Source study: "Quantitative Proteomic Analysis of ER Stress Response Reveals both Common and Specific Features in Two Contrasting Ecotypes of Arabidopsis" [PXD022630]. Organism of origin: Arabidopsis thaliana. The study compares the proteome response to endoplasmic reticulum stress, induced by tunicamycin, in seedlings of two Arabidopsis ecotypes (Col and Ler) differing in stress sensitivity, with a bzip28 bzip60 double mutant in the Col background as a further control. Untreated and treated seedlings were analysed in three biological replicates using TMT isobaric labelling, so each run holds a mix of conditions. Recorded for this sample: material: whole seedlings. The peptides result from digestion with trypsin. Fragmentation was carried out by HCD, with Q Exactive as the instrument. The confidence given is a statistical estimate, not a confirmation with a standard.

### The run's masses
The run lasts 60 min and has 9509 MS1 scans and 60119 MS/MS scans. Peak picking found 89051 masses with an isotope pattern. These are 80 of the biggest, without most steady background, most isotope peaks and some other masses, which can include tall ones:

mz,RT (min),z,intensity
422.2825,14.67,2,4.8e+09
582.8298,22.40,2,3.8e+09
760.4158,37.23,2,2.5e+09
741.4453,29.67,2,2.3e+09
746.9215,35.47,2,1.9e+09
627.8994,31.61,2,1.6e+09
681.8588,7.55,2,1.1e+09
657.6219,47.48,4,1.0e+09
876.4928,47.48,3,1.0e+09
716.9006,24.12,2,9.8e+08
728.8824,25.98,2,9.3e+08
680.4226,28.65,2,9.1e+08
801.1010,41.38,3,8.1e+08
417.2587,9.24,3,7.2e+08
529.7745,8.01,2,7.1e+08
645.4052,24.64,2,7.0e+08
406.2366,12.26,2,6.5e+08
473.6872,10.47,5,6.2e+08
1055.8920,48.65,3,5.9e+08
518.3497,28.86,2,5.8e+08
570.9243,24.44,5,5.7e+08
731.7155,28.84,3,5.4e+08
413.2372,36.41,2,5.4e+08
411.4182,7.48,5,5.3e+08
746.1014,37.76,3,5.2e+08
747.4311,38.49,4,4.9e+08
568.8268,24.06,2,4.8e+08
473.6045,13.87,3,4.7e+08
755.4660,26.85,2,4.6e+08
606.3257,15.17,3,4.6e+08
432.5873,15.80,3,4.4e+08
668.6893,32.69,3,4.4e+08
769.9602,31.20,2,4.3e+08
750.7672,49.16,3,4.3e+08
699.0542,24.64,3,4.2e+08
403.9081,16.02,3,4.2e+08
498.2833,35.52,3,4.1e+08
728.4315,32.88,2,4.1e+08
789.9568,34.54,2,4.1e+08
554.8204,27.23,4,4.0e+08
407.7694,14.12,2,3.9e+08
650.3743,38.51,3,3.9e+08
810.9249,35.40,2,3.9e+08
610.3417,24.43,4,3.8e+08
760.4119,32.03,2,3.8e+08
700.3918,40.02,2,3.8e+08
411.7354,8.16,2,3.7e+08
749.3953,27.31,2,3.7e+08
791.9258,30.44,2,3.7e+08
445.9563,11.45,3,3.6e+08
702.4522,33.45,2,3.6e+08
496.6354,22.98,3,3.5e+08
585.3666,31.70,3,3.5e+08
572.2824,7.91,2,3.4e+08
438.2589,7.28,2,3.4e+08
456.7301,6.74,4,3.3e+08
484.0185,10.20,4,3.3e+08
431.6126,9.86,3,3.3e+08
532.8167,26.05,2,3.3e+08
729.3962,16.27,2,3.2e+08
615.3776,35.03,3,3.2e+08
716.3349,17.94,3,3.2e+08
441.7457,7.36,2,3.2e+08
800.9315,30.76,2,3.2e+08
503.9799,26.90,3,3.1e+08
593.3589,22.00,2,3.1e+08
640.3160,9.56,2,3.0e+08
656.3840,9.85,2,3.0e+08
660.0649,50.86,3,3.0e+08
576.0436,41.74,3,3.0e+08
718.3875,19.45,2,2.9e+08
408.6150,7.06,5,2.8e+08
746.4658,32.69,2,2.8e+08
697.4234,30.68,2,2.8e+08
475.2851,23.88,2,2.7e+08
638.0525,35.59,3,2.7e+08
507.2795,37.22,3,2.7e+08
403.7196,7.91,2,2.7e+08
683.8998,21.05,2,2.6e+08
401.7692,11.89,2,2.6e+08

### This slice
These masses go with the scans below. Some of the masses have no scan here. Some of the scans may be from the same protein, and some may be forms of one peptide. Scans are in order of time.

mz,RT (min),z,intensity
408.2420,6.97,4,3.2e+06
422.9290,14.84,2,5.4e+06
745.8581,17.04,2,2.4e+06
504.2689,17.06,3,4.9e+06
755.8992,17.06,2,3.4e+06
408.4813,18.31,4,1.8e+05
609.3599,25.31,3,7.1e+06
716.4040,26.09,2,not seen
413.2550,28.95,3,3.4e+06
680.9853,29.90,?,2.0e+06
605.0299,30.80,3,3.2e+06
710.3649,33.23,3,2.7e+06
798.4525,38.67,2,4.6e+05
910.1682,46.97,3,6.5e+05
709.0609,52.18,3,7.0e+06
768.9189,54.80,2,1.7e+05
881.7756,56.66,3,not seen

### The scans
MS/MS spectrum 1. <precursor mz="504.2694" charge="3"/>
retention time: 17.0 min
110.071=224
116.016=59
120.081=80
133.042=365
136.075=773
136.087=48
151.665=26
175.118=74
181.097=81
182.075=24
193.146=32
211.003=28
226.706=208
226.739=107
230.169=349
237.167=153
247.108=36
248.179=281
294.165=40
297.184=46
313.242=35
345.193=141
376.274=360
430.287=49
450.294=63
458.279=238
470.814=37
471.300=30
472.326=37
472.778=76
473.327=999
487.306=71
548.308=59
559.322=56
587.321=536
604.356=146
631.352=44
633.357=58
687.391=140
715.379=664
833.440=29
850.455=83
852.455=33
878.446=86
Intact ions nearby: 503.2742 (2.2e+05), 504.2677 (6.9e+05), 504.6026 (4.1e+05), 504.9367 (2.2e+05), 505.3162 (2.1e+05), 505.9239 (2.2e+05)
Peptide call: [TMT6plex]-DLEQYC[Carbamidomethyl]PK[TMT6plex], 0.99
Source protein: Cinnamyl alcohol dehydrogenase 5 (CAD5, O49482)
Interpreted peaks:
y1	376.274
y2	473.327
y2 2+	237.167
y3	633.357
b1	345.193
b2	458.279
b3	587.321
b4	715.379
b5	878.446
a2	430.287
a3	559.322
a4	687.391
a5	850.455
imm. C(cam)	133.042
imm. Y	136.075
intact tag	230.169

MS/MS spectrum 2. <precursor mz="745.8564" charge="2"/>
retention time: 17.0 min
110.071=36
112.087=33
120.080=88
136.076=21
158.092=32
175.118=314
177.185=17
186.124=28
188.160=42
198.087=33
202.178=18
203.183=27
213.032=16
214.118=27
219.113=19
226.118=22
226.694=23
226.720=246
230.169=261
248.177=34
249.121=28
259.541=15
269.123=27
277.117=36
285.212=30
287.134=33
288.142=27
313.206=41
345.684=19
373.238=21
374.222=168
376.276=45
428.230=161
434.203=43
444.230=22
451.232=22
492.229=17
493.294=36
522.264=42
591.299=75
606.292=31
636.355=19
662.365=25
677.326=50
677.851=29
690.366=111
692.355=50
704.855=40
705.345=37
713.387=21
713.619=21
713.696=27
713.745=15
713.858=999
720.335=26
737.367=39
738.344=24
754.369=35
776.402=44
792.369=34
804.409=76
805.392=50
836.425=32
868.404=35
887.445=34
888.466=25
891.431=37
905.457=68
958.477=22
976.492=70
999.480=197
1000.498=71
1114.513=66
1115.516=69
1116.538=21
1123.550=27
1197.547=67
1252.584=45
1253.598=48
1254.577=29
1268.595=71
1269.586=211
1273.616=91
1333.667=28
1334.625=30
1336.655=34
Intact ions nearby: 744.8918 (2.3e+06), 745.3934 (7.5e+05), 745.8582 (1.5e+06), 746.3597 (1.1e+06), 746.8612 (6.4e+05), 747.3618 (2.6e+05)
Peptide call: [TMT6plex]-M[Oxidation]DYVNTAFER, 0.99
Source protein: Cinnamyl alcohol dehydrogenase 5 (CAD5, O49482)
Interpreted peaks:
y1	175.118
y3	451.232
y4	522.264
y6	737.367
y7	836.425
y8	999.480
y9	1114.513
b2	492.229
b4	754.369
b5	868.404
y1-NH3	158.092
y2-NH3	287.134
y3-NH3	434.203
y5-NH3	606.292
y6-NH3	720.335
b2-CH4SO	428.230
b3-CH4SO	591.299
b4-CH4SO	690.366
b5-CH4SO	804.409
b6-CH4SO	905.457
b7-CH4SO	976.492
b8-CH4SO	1123.550
b9-CH4SO	1252.584
precursor-CH4SO 2+	713.858
imm. R-NH3	112.087
imm. F	120.080
imm. Y	136.076
intact tag	230.169
y8 M+1	1000.498
y9 M+1	1115.516
y9 M+2	1116.538
b9-CH4SO M+1	1253.598

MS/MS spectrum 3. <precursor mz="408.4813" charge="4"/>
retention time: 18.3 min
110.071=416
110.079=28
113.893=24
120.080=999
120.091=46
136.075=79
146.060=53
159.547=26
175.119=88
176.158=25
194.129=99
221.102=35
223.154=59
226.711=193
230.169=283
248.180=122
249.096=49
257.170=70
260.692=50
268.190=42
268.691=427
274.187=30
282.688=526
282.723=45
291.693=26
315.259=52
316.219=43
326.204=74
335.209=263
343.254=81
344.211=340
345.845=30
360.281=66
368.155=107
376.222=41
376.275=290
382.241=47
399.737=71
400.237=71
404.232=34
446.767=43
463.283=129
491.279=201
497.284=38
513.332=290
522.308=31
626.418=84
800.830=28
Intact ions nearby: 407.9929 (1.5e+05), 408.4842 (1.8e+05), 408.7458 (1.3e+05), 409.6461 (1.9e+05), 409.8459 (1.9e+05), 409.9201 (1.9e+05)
Peptide call: [TMT6plex]-NFFTEHIHK[TMT6plex], 0.99
Source protein: Acireductone dioxygenase 4 (ARD4, Q8H185)
Interpreted peaks:
y1	376.275
y2	513.332
y2 2+	257.170
y3	626.418
y4 2+	382.241
y5 2+	446.767
y6 2+	497.284
b1	344.211
b2	491.279
a1	316.219
a2	463.283
precursor-NH3 4+	404.232
int(TEH)	368.155
imm. H	110.071
imm. F	120.080
intact tag	230.169

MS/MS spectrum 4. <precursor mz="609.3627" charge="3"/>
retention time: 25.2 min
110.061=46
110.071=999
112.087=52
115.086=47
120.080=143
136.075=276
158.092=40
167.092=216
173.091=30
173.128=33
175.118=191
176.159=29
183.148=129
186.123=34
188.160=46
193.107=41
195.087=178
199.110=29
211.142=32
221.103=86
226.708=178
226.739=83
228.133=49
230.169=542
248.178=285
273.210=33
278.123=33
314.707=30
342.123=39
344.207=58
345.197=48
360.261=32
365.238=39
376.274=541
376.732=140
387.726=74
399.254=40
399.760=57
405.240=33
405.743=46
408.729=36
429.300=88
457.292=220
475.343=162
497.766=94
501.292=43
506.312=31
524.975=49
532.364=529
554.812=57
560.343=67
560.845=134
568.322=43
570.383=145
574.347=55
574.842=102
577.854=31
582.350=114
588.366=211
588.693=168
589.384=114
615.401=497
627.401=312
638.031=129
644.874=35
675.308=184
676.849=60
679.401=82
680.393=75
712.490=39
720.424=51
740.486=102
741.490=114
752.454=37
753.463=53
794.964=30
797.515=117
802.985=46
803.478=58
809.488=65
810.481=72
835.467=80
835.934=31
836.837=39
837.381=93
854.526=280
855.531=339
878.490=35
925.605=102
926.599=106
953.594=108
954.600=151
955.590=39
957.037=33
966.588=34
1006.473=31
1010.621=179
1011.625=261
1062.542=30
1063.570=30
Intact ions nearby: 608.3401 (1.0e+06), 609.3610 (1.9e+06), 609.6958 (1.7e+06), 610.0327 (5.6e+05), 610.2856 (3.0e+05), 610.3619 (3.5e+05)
Peptide call: [TMT6plex]-GGILGLGGVGHM[Oxidation]GVK[TMT6plex], 0.99
Source protein: Cinnamyl alcohol dehydrogenase 5 (CAD5, O49482) (or a close relative)
Interpreted peaks:
y1	376.274
y2	475.343
y3	532.364
y4	679.401
y5 2+	408.729
b2	344.207
b3	457.292
b4	570.383
b5	627.401
b6	740.486
b7	797.515
b8	854.526
b9	953.594
b10	1010.621
b11 2+	574.347
y4-CH4SO	615.401
y5-CH4SO	752.454
y5-CH4SO 2+	376.732
y6-CH4SO	809.488
a3	429.300
a6	712.490
a9	925.605
int(GLG)	228.133
int(GHM[Oxidation])	342.123
imm. H	110.071
intact tag	230.169
a9 M+1	926.599

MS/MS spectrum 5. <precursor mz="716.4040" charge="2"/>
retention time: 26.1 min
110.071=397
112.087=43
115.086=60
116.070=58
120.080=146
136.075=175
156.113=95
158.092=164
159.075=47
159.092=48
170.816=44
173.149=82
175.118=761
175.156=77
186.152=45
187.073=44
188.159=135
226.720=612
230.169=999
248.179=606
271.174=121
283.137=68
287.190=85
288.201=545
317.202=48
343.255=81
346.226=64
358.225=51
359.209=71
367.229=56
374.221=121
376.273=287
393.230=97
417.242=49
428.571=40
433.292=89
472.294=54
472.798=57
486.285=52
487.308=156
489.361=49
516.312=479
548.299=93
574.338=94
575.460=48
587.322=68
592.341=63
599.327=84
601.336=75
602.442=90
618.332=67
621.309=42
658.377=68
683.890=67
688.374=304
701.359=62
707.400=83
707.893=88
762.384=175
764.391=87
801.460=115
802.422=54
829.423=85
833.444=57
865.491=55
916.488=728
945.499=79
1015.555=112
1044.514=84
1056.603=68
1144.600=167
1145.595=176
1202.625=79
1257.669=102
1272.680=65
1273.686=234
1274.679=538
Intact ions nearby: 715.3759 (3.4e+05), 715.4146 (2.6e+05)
Peptide call: [TMT6plex]-GSLSNLDVEIR, 0.99
Source protein: Phosphoacetylglucosamine mutase (DRT101, P57750)
Interpreted peaks:
y1	175.118
y2	288.201
y3	417.242
y4	516.312
y8	945.499
y10	1145.595
b1	287.190
b2	374.221
b3	487.308
b4	574.338
b5	688.374
b6	801.460
b7	916.488
b8	1015.555
b9	1144.600
b10	1257.669
y1-NH3	158.092
y2-NH3	271.174
a2	346.226
precursor-H2O 2+	707.400
precursor-NH3 2+	707.893
imm. R-NH3	112.087
intact tag	230.169
y1-NH3 M+1	159.092

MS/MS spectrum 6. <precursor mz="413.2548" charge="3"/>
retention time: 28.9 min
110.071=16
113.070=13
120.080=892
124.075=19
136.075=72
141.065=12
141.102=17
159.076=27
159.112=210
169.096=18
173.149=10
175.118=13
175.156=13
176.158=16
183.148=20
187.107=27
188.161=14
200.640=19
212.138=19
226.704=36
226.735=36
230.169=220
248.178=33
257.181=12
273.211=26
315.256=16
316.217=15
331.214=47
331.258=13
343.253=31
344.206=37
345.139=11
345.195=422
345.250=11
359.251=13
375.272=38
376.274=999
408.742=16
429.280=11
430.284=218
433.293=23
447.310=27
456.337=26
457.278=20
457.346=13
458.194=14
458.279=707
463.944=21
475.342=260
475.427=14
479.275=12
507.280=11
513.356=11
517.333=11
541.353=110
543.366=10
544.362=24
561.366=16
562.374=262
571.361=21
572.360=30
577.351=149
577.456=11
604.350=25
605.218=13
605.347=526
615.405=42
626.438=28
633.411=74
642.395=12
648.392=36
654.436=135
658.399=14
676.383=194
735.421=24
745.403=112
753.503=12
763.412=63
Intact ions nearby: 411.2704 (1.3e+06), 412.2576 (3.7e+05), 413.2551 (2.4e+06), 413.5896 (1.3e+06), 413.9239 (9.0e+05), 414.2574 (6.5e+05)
Peptide call: [TMT6plex]-DLFASVK[TMT6plex], 0.99
Source protein: Uncharacterized protein At2g34460, chloroplastic (At2g34460, Q8H124)
Interpreted peaks:
y1	376.274
y2	475.342
y3	562.374
y4	633.411
b1	345.195
b2	458.279
b3	605.347
b4	676.383
b5	763.412
y1-NH3	359.251
y3-H2O	544.362
y4-H2O	615.405
b5-H2O	745.403
a2	430.284
a3	577.351
a4	648.392
a5	735.421
int(AS-H2O)	141.065
int(AS)	159.076
int(SV-CO)	159.112
int(SV-H2O)	169.096
int(SV)	187.107
imm. F	120.080
intact tag	230.169

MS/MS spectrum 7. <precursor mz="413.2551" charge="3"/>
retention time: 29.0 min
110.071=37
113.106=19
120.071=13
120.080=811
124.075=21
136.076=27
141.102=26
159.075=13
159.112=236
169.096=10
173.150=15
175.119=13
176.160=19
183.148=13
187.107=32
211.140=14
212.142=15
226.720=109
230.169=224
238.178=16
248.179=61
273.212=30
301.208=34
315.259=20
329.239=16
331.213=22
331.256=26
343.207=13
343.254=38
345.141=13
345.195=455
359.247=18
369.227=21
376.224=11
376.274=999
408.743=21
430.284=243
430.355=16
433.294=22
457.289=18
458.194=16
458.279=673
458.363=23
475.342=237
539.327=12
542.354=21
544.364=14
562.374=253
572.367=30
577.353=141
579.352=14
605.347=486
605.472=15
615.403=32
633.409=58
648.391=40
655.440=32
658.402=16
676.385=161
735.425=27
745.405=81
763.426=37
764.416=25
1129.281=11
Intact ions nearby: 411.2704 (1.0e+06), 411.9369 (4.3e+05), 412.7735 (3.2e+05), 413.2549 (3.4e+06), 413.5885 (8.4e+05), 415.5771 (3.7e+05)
Same precursor as scan 6 and at about the same time. Recurring here: scan 6's b1, b2, b3, b4, y1, y2, y3 and y4.
Peptide call: [TMT6plex]-DLFASVK[TMT6plex], 0.99
Source protein: Uncharacterized protein At2g34460, chloroplastic (At2g34460, Q8H124)
Interpreted peaks:
y1	376.274
y2	475.342
y3	562.374
y4	633.409
b1	345.195
b2	458.279
b3	605.347
b4	676.385
y1-NH3	359.247
y3-H2O	544.364
y4-H2O	615.403
b5-H2O	745.405
a2	430.284
a3	577.353
a4	648.391
int(AS)	159.075
int(SV-CO)	159.112
int(SV-H2O)	169.096
int(SV)	187.107
imm. F	120.080
intact tag	230.169

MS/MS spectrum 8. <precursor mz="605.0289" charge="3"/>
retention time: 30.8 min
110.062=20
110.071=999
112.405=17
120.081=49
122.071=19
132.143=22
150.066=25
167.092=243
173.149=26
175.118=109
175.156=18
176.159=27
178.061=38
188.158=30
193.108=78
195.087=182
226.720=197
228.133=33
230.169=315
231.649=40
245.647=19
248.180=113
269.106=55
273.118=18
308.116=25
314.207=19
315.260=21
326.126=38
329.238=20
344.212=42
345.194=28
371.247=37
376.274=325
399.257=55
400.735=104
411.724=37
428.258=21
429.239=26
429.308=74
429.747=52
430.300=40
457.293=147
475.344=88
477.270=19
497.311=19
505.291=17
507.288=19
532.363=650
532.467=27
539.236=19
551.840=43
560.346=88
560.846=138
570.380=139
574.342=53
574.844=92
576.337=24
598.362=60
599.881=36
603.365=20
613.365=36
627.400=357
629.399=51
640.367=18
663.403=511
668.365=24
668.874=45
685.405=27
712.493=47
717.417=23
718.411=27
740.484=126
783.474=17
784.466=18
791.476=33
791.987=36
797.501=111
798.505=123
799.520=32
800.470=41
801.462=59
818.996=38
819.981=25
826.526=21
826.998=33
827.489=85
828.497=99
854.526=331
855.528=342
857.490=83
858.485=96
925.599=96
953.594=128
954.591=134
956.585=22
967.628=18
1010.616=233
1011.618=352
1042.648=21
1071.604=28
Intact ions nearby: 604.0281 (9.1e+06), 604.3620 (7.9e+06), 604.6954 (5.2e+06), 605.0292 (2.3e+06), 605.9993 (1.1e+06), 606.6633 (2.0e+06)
Peptide call: [TMT6plex]-GGILGLGGVGHMGVK[TMT6plex] at M+3, 0.99
Source protein: Cinnamyl alcohol dehydrogenase 5 (CAD5, O49482) (or a close relative)
Interpreted peaks:
y1	376.274
y2	475.344
y3	532.363
y4	663.403
y5	800.470
y5 2+	400.735
y6	857.490
y8 2+	507.288
b2	344.212
b3	457.293
b4	570.380
b5	627.400
b6	740.484
b7	797.501
b8	854.526
b9	953.594
b10	1010.616
b11 2+	574.342
b13 2+	668.365
y12-NH3 2+	668.874
a6	712.493
a8	826.526
a9	925.599
int(GH-CO)	167.092
int(GH)	195.087
int(GLG)	228.133
int(HM)	269.106
int(GHM)	326.126
imm. H	110.071
intact tag	230.169
b11 2+ M+1	574.844
b7 M+1	798.505
b7 M+2	799.520
y5 M+1	801.462
b8 M+1	855.528
y6 M+1	858.485
b9 M+1	954.591
b10 M+1	1011.618

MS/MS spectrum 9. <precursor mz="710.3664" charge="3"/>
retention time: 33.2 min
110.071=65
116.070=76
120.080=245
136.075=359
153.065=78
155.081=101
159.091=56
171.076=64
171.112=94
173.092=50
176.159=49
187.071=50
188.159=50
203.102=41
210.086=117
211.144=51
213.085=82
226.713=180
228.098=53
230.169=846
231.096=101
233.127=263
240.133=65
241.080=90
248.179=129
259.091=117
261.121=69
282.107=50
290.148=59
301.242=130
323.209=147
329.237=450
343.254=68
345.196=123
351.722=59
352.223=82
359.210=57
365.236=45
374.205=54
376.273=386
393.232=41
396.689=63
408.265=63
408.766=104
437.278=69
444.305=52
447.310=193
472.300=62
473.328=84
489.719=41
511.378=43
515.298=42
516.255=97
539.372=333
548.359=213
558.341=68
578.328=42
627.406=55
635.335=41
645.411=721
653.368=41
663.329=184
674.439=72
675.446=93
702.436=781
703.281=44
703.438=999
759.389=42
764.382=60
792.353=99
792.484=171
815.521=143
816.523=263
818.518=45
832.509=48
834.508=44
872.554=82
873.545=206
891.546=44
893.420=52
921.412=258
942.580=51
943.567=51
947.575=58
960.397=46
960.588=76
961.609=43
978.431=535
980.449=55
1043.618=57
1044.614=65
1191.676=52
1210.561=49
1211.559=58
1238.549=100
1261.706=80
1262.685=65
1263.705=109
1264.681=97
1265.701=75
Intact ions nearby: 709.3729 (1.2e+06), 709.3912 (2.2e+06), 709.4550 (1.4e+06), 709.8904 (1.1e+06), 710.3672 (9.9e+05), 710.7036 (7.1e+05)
Peptide call: [TMT6plex]-N[Deamidated]GNFEEGPYVFPTAK[TMT6plex], 0.98
Source protein: Protein DUF642 L-GALACTONO-1,4-LACTONE-RESPONSIVE GENE 1 (DGR1, Q9SSB7)
Interpreted peaks:
y1	376.273
y2	447.310
y3	548.359
y4	645.411
y4 2+	323.209
y5	792.484
y6	891.546
b1	345.196
b3	516.255
b4	663.329
b6	921.412
b7	978.431
b9	1238.549
y4-H2O	627.406
a4	635.335
a6	893.420
a9	1210.561
imm. F	120.080
imm. Y	136.075
intact tag	230.169
a9 M+1	1211.559

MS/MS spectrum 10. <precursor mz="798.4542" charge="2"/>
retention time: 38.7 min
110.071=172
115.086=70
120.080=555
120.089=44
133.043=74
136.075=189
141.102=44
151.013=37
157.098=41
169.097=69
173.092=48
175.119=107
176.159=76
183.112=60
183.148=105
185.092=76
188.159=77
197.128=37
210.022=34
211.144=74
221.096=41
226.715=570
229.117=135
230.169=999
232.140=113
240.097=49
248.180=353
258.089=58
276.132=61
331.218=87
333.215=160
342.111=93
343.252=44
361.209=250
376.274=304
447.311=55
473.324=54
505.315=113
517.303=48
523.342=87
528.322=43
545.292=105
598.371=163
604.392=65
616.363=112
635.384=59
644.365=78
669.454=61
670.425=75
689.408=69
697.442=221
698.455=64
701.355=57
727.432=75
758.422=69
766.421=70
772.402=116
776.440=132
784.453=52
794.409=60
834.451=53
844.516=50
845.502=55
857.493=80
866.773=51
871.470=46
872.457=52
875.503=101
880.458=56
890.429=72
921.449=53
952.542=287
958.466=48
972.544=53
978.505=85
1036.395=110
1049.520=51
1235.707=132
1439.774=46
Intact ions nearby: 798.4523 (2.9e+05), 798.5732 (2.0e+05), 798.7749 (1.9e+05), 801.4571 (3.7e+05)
Peptide call: [TMT6plex]-MPSVPANFFK[TMT6plex], 0.99
Source protein: Multiple C2 domain and transmembrane region protein 6 (MCTP6, Q9SKA3)
Interpreted peaks:
y1	376.274
y2	523.342
y4	784.453
y6	952.542
y9	1235.707
b1	361.209
b3	545.292
b4	644.365
a1	333.215
a3	517.303
a4	616.363
imm. F	120.080
intact tag	230.169

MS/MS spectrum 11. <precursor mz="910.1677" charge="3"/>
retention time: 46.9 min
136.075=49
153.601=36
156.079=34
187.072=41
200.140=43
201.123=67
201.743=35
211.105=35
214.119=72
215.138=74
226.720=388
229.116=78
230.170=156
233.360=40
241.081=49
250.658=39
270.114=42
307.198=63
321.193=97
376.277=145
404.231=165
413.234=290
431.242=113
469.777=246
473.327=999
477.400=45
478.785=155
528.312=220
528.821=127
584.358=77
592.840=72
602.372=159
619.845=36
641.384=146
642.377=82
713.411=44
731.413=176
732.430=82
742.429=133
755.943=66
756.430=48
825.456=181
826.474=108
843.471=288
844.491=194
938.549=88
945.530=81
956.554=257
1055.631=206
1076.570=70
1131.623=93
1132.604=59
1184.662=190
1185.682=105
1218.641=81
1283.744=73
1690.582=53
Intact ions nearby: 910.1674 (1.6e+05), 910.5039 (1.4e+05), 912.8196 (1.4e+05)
Peptide call: [TMT6plex]-SNPITTIVEVNLSGETLEEPK[TMT6plex], 0.99
Source protein: Alpha/beta-Hydrolases superfamily protein (MAB16.20, F4K2Y3)
Interpreted peaks:
y1	376.277
y2	473.327
y3	602.372
y4	731.413
y5	844.491
y6	945.530
y8	1131.623
y9	1218.641
b2	431.242
b3	528.312
b4	641.384
b5	742.429
b6	843.471
b7	956.554
b8	1055.631
b9	1184.662
b10	1283.744
y3-H2O	584.358
y4-H2O	713.411
b2-H2O	413.234
b6-H2O	825.456
b7-H2O	938.549
int(GE)	187.072
int(LS)	201.123
int(VE-H2O)	211.105
int(VN)	214.119
int(IT)	215.138
int(VE)	229.116
intact tag	230.170
b4 M+1	642.377
b9 M+1	1185.682

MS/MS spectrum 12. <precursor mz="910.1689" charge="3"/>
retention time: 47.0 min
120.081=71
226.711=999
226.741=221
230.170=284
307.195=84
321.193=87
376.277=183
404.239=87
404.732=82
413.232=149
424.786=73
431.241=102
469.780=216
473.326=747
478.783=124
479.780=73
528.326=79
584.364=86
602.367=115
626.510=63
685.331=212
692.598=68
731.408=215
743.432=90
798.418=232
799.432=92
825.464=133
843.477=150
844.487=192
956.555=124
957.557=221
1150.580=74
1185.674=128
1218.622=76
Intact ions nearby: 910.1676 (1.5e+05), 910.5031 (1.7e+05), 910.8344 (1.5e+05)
Same precursor as scan 11 and at about the same time. Recurring here: scan 11's b6, b7, y1, y2, y3, y4, y5 and y9.
Peptide call: [TMT6plex]-SNPITTIVEVNLSGETLEEPK[TMT6plex], 0.90
Source protein: Alpha/beta-Hydrolases superfamily protein (MAB16.20, F4K2Y3)
Interpreted peaks:
y1	376.277
y2	473.326
y3	602.367
y4	731.408
y5	844.487
y9	1218.622
b2	431.241
b6	843.477
b7	956.555
y3-H2O	584.364
b2-H2O	413.232
b6-H2O	825.464
intact tag	230.170

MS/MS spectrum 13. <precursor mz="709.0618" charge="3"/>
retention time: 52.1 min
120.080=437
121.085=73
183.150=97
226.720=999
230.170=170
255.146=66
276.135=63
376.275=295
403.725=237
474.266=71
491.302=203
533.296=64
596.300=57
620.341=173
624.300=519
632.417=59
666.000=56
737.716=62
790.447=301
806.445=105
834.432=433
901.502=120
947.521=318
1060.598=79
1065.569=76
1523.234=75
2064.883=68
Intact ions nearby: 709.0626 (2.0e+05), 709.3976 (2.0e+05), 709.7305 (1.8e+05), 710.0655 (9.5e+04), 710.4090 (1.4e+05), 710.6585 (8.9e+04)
Peptide call: [TMT6plex]-FSC[Carbamidomethyl]PIILFQGLEDK[TMT6plex], 0.99
Source protein: Alpha/beta-Hydrolases superfamily protein (MAB16.20, F4K2Y3)
Interpreted peaks:
y1	376.275
y2	491.302
y3	620.341
y5	790.447
y7	1065.569
y7 2+	533.296
b3	624.300
b5	834.432
b6	947.521
b7	1060.598
y2-NH3	474.266
a3	596.300
a5	806.445
int(FQ)	276.135
imm. F	120.080
intact tag	230.170
imm. F M+1	121.085

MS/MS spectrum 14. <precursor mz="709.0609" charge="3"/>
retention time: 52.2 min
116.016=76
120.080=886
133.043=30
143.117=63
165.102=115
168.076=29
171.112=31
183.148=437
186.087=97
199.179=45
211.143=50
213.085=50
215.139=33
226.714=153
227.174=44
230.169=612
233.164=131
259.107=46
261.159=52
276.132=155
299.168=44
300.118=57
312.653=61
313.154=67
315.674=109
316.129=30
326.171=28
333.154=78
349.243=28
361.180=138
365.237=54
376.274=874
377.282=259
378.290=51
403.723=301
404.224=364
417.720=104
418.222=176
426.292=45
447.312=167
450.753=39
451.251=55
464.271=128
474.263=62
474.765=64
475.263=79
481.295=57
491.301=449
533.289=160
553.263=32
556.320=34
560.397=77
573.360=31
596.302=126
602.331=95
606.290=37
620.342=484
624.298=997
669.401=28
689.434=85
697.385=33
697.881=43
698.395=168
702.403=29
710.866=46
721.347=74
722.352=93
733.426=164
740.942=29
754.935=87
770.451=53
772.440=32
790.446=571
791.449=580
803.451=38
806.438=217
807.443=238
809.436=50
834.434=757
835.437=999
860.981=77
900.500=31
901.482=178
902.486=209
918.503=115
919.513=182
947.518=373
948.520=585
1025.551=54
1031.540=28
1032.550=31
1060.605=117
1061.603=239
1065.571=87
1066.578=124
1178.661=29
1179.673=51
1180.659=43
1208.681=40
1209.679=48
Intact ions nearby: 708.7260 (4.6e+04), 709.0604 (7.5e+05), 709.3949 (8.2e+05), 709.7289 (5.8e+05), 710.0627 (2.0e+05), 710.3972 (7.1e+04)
The same precursor as scan 13 and at about the same time. The peaks in common include that scan's b6, b7, y1, y2, y3, y5, y7 and y7 2+.
Peptide call: [TMT6plex]-FSC[Carbamidomethyl]PIILFQGLEDK[TMT6plex], 0.99
Source protein: Alpha/beta-Hydrolases superfamily protein (MAB16.20, F4K2Y3)
Interpreted peaks:
y1	376.274
y2	491.301
y3	620.342
y4	733.426
y5	790.446
y6	918.503
y7	1065.571
y7 2+	533.289
y8	1178.661
b2	464.271
b3	624.298
b4	721.347
b5	834.434
b6	947.518
b7	1060.605
y3-H2O	602.331
y5-H2O	772.440
y6-H2O	900.500
y6-NH3	901.482
y6-H2O 2+	450.753
b3-H2O	606.290
a1	349.243
a3	596.302
a5	806.438
a6	919.513
int(GL-CO)	143.117
int(GL)	171.112
int(PI-CO)	183.148
int(QG)	186.087
int(II-CO)	199.179
int(PI)	211.143
int(II)	227.174
int(LF-CO)	233.164
int(LF)	261.159
int(FQ)	276.132
int(QGL)	299.168
int(FQG)	333.154
imm. F	120.080
imm. C(cam)	133.043
intact tag	230.169
y1 M+1	377.282
y1 M+2	378.290
y5 M+1	791.449

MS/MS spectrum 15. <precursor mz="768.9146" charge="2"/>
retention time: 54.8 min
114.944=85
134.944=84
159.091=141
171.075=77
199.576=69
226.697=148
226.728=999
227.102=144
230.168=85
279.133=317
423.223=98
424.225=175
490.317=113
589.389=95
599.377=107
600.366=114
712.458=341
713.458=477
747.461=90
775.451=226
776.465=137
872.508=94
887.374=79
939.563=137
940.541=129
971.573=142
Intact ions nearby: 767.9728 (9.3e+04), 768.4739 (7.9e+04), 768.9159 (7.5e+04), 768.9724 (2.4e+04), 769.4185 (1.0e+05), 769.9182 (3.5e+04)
Peptide call: [TMT6plex]-LFVGEPVWTPY, 0.99
Source protein: Acireductone dioxygenase 4 (ARD4, Q8H185) (or a close relative)
Interpreted peaks:
y2	279.133
b2	490.317
b3	589.389
b5	775.451
b6	872.508
b7	971.573
a5	747.461
imm. W	159.091
intact tag	230.168
b5 M+1	776.465

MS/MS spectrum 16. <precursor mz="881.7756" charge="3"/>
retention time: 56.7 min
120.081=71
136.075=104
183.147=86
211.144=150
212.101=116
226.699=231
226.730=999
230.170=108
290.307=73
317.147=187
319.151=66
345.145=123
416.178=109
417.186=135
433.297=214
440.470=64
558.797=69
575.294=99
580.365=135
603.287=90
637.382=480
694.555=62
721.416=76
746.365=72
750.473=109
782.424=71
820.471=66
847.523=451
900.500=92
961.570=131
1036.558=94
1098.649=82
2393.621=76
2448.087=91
Peptide call: no confident match

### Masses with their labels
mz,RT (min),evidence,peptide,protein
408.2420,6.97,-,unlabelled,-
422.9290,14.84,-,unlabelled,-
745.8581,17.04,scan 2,[TMT6plex]-M[Oxidation]DYVNTAFER,CAD5
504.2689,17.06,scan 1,[TMT6plex]-DLEQYC[Carbamidomethyl]PK[TMT6plex],CAD5
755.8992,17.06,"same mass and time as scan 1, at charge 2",[TMT6plex]-DLEQYC[Carbamidomethyl]PK[TMT6plex],CAD5
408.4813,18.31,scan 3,[TMT6plex]-NFFTEHIHK[TMT6plex],ARD4
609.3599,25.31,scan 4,[TMT6plex]-GGILGLGGVGHM[Oxidation]GVK[TMT6plex],CAD5 (or a close relative)
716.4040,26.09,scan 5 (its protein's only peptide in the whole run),[TMT6plex]-GSLSNLDVEIR,DRT101 (rests on one peptide)
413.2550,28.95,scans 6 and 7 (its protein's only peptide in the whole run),[TMT6plex]-DLFASVK[TMT6plex],At2g34460 (rests on one peptide)
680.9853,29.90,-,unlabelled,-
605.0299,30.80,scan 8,[TMT6plex]-GGILGLGGVGHMGVK[TMT6plex] at M+3,CAD5 (or a close relative)
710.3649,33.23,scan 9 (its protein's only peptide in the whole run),[TMT6plex]-N[Deamidated]GNFEEGPYVFPTAK[TMT6plex],DGR1 (rests on one peptide)
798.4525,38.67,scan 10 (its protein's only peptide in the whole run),[TMT6plex]-MPSVPANFFK[TMT6plex],MCTP6 (rests on one peptide)
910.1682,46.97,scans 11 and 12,[TMT6plex]-SNPITTIVEVNLSGETLEEPK[TMT6plex],MAB16.20
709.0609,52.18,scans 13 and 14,[TMT6plex]-FSC[Carbamidomethyl]PIILFQGLEDK[TMT6plex],MAB16.20
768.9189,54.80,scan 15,[TMT6plex]-LFVGEPVWTPY,ARD4 (or a close relative)
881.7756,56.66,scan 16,unlabelled,-

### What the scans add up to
- Scans 1, 2, 4 and 8: 3 peptides of Cinnamyl alcohol dehydrogenase 5 (CAD5, O49482). These scans cover residues 109-116, 184-198 and 327-336 of its 357 residues. 1 of the peptides could also come from a close relative.
- Scans 3 and 15: 2 peptides of Acireductone dioxygenase 4 (ARD4, Q8H185). These scans cover residues 84-92 and 149-159 of its 187 residues. 1 of the peptides could also come from a close relative.
- Scans 11, 12, 13 and 14: 2 peptides of Alpha/beta-Hydrolases superfamily protein (MAB16.20, F4K2Y3). These scans cover residues 214-234 and 644-657 of its 730 residues.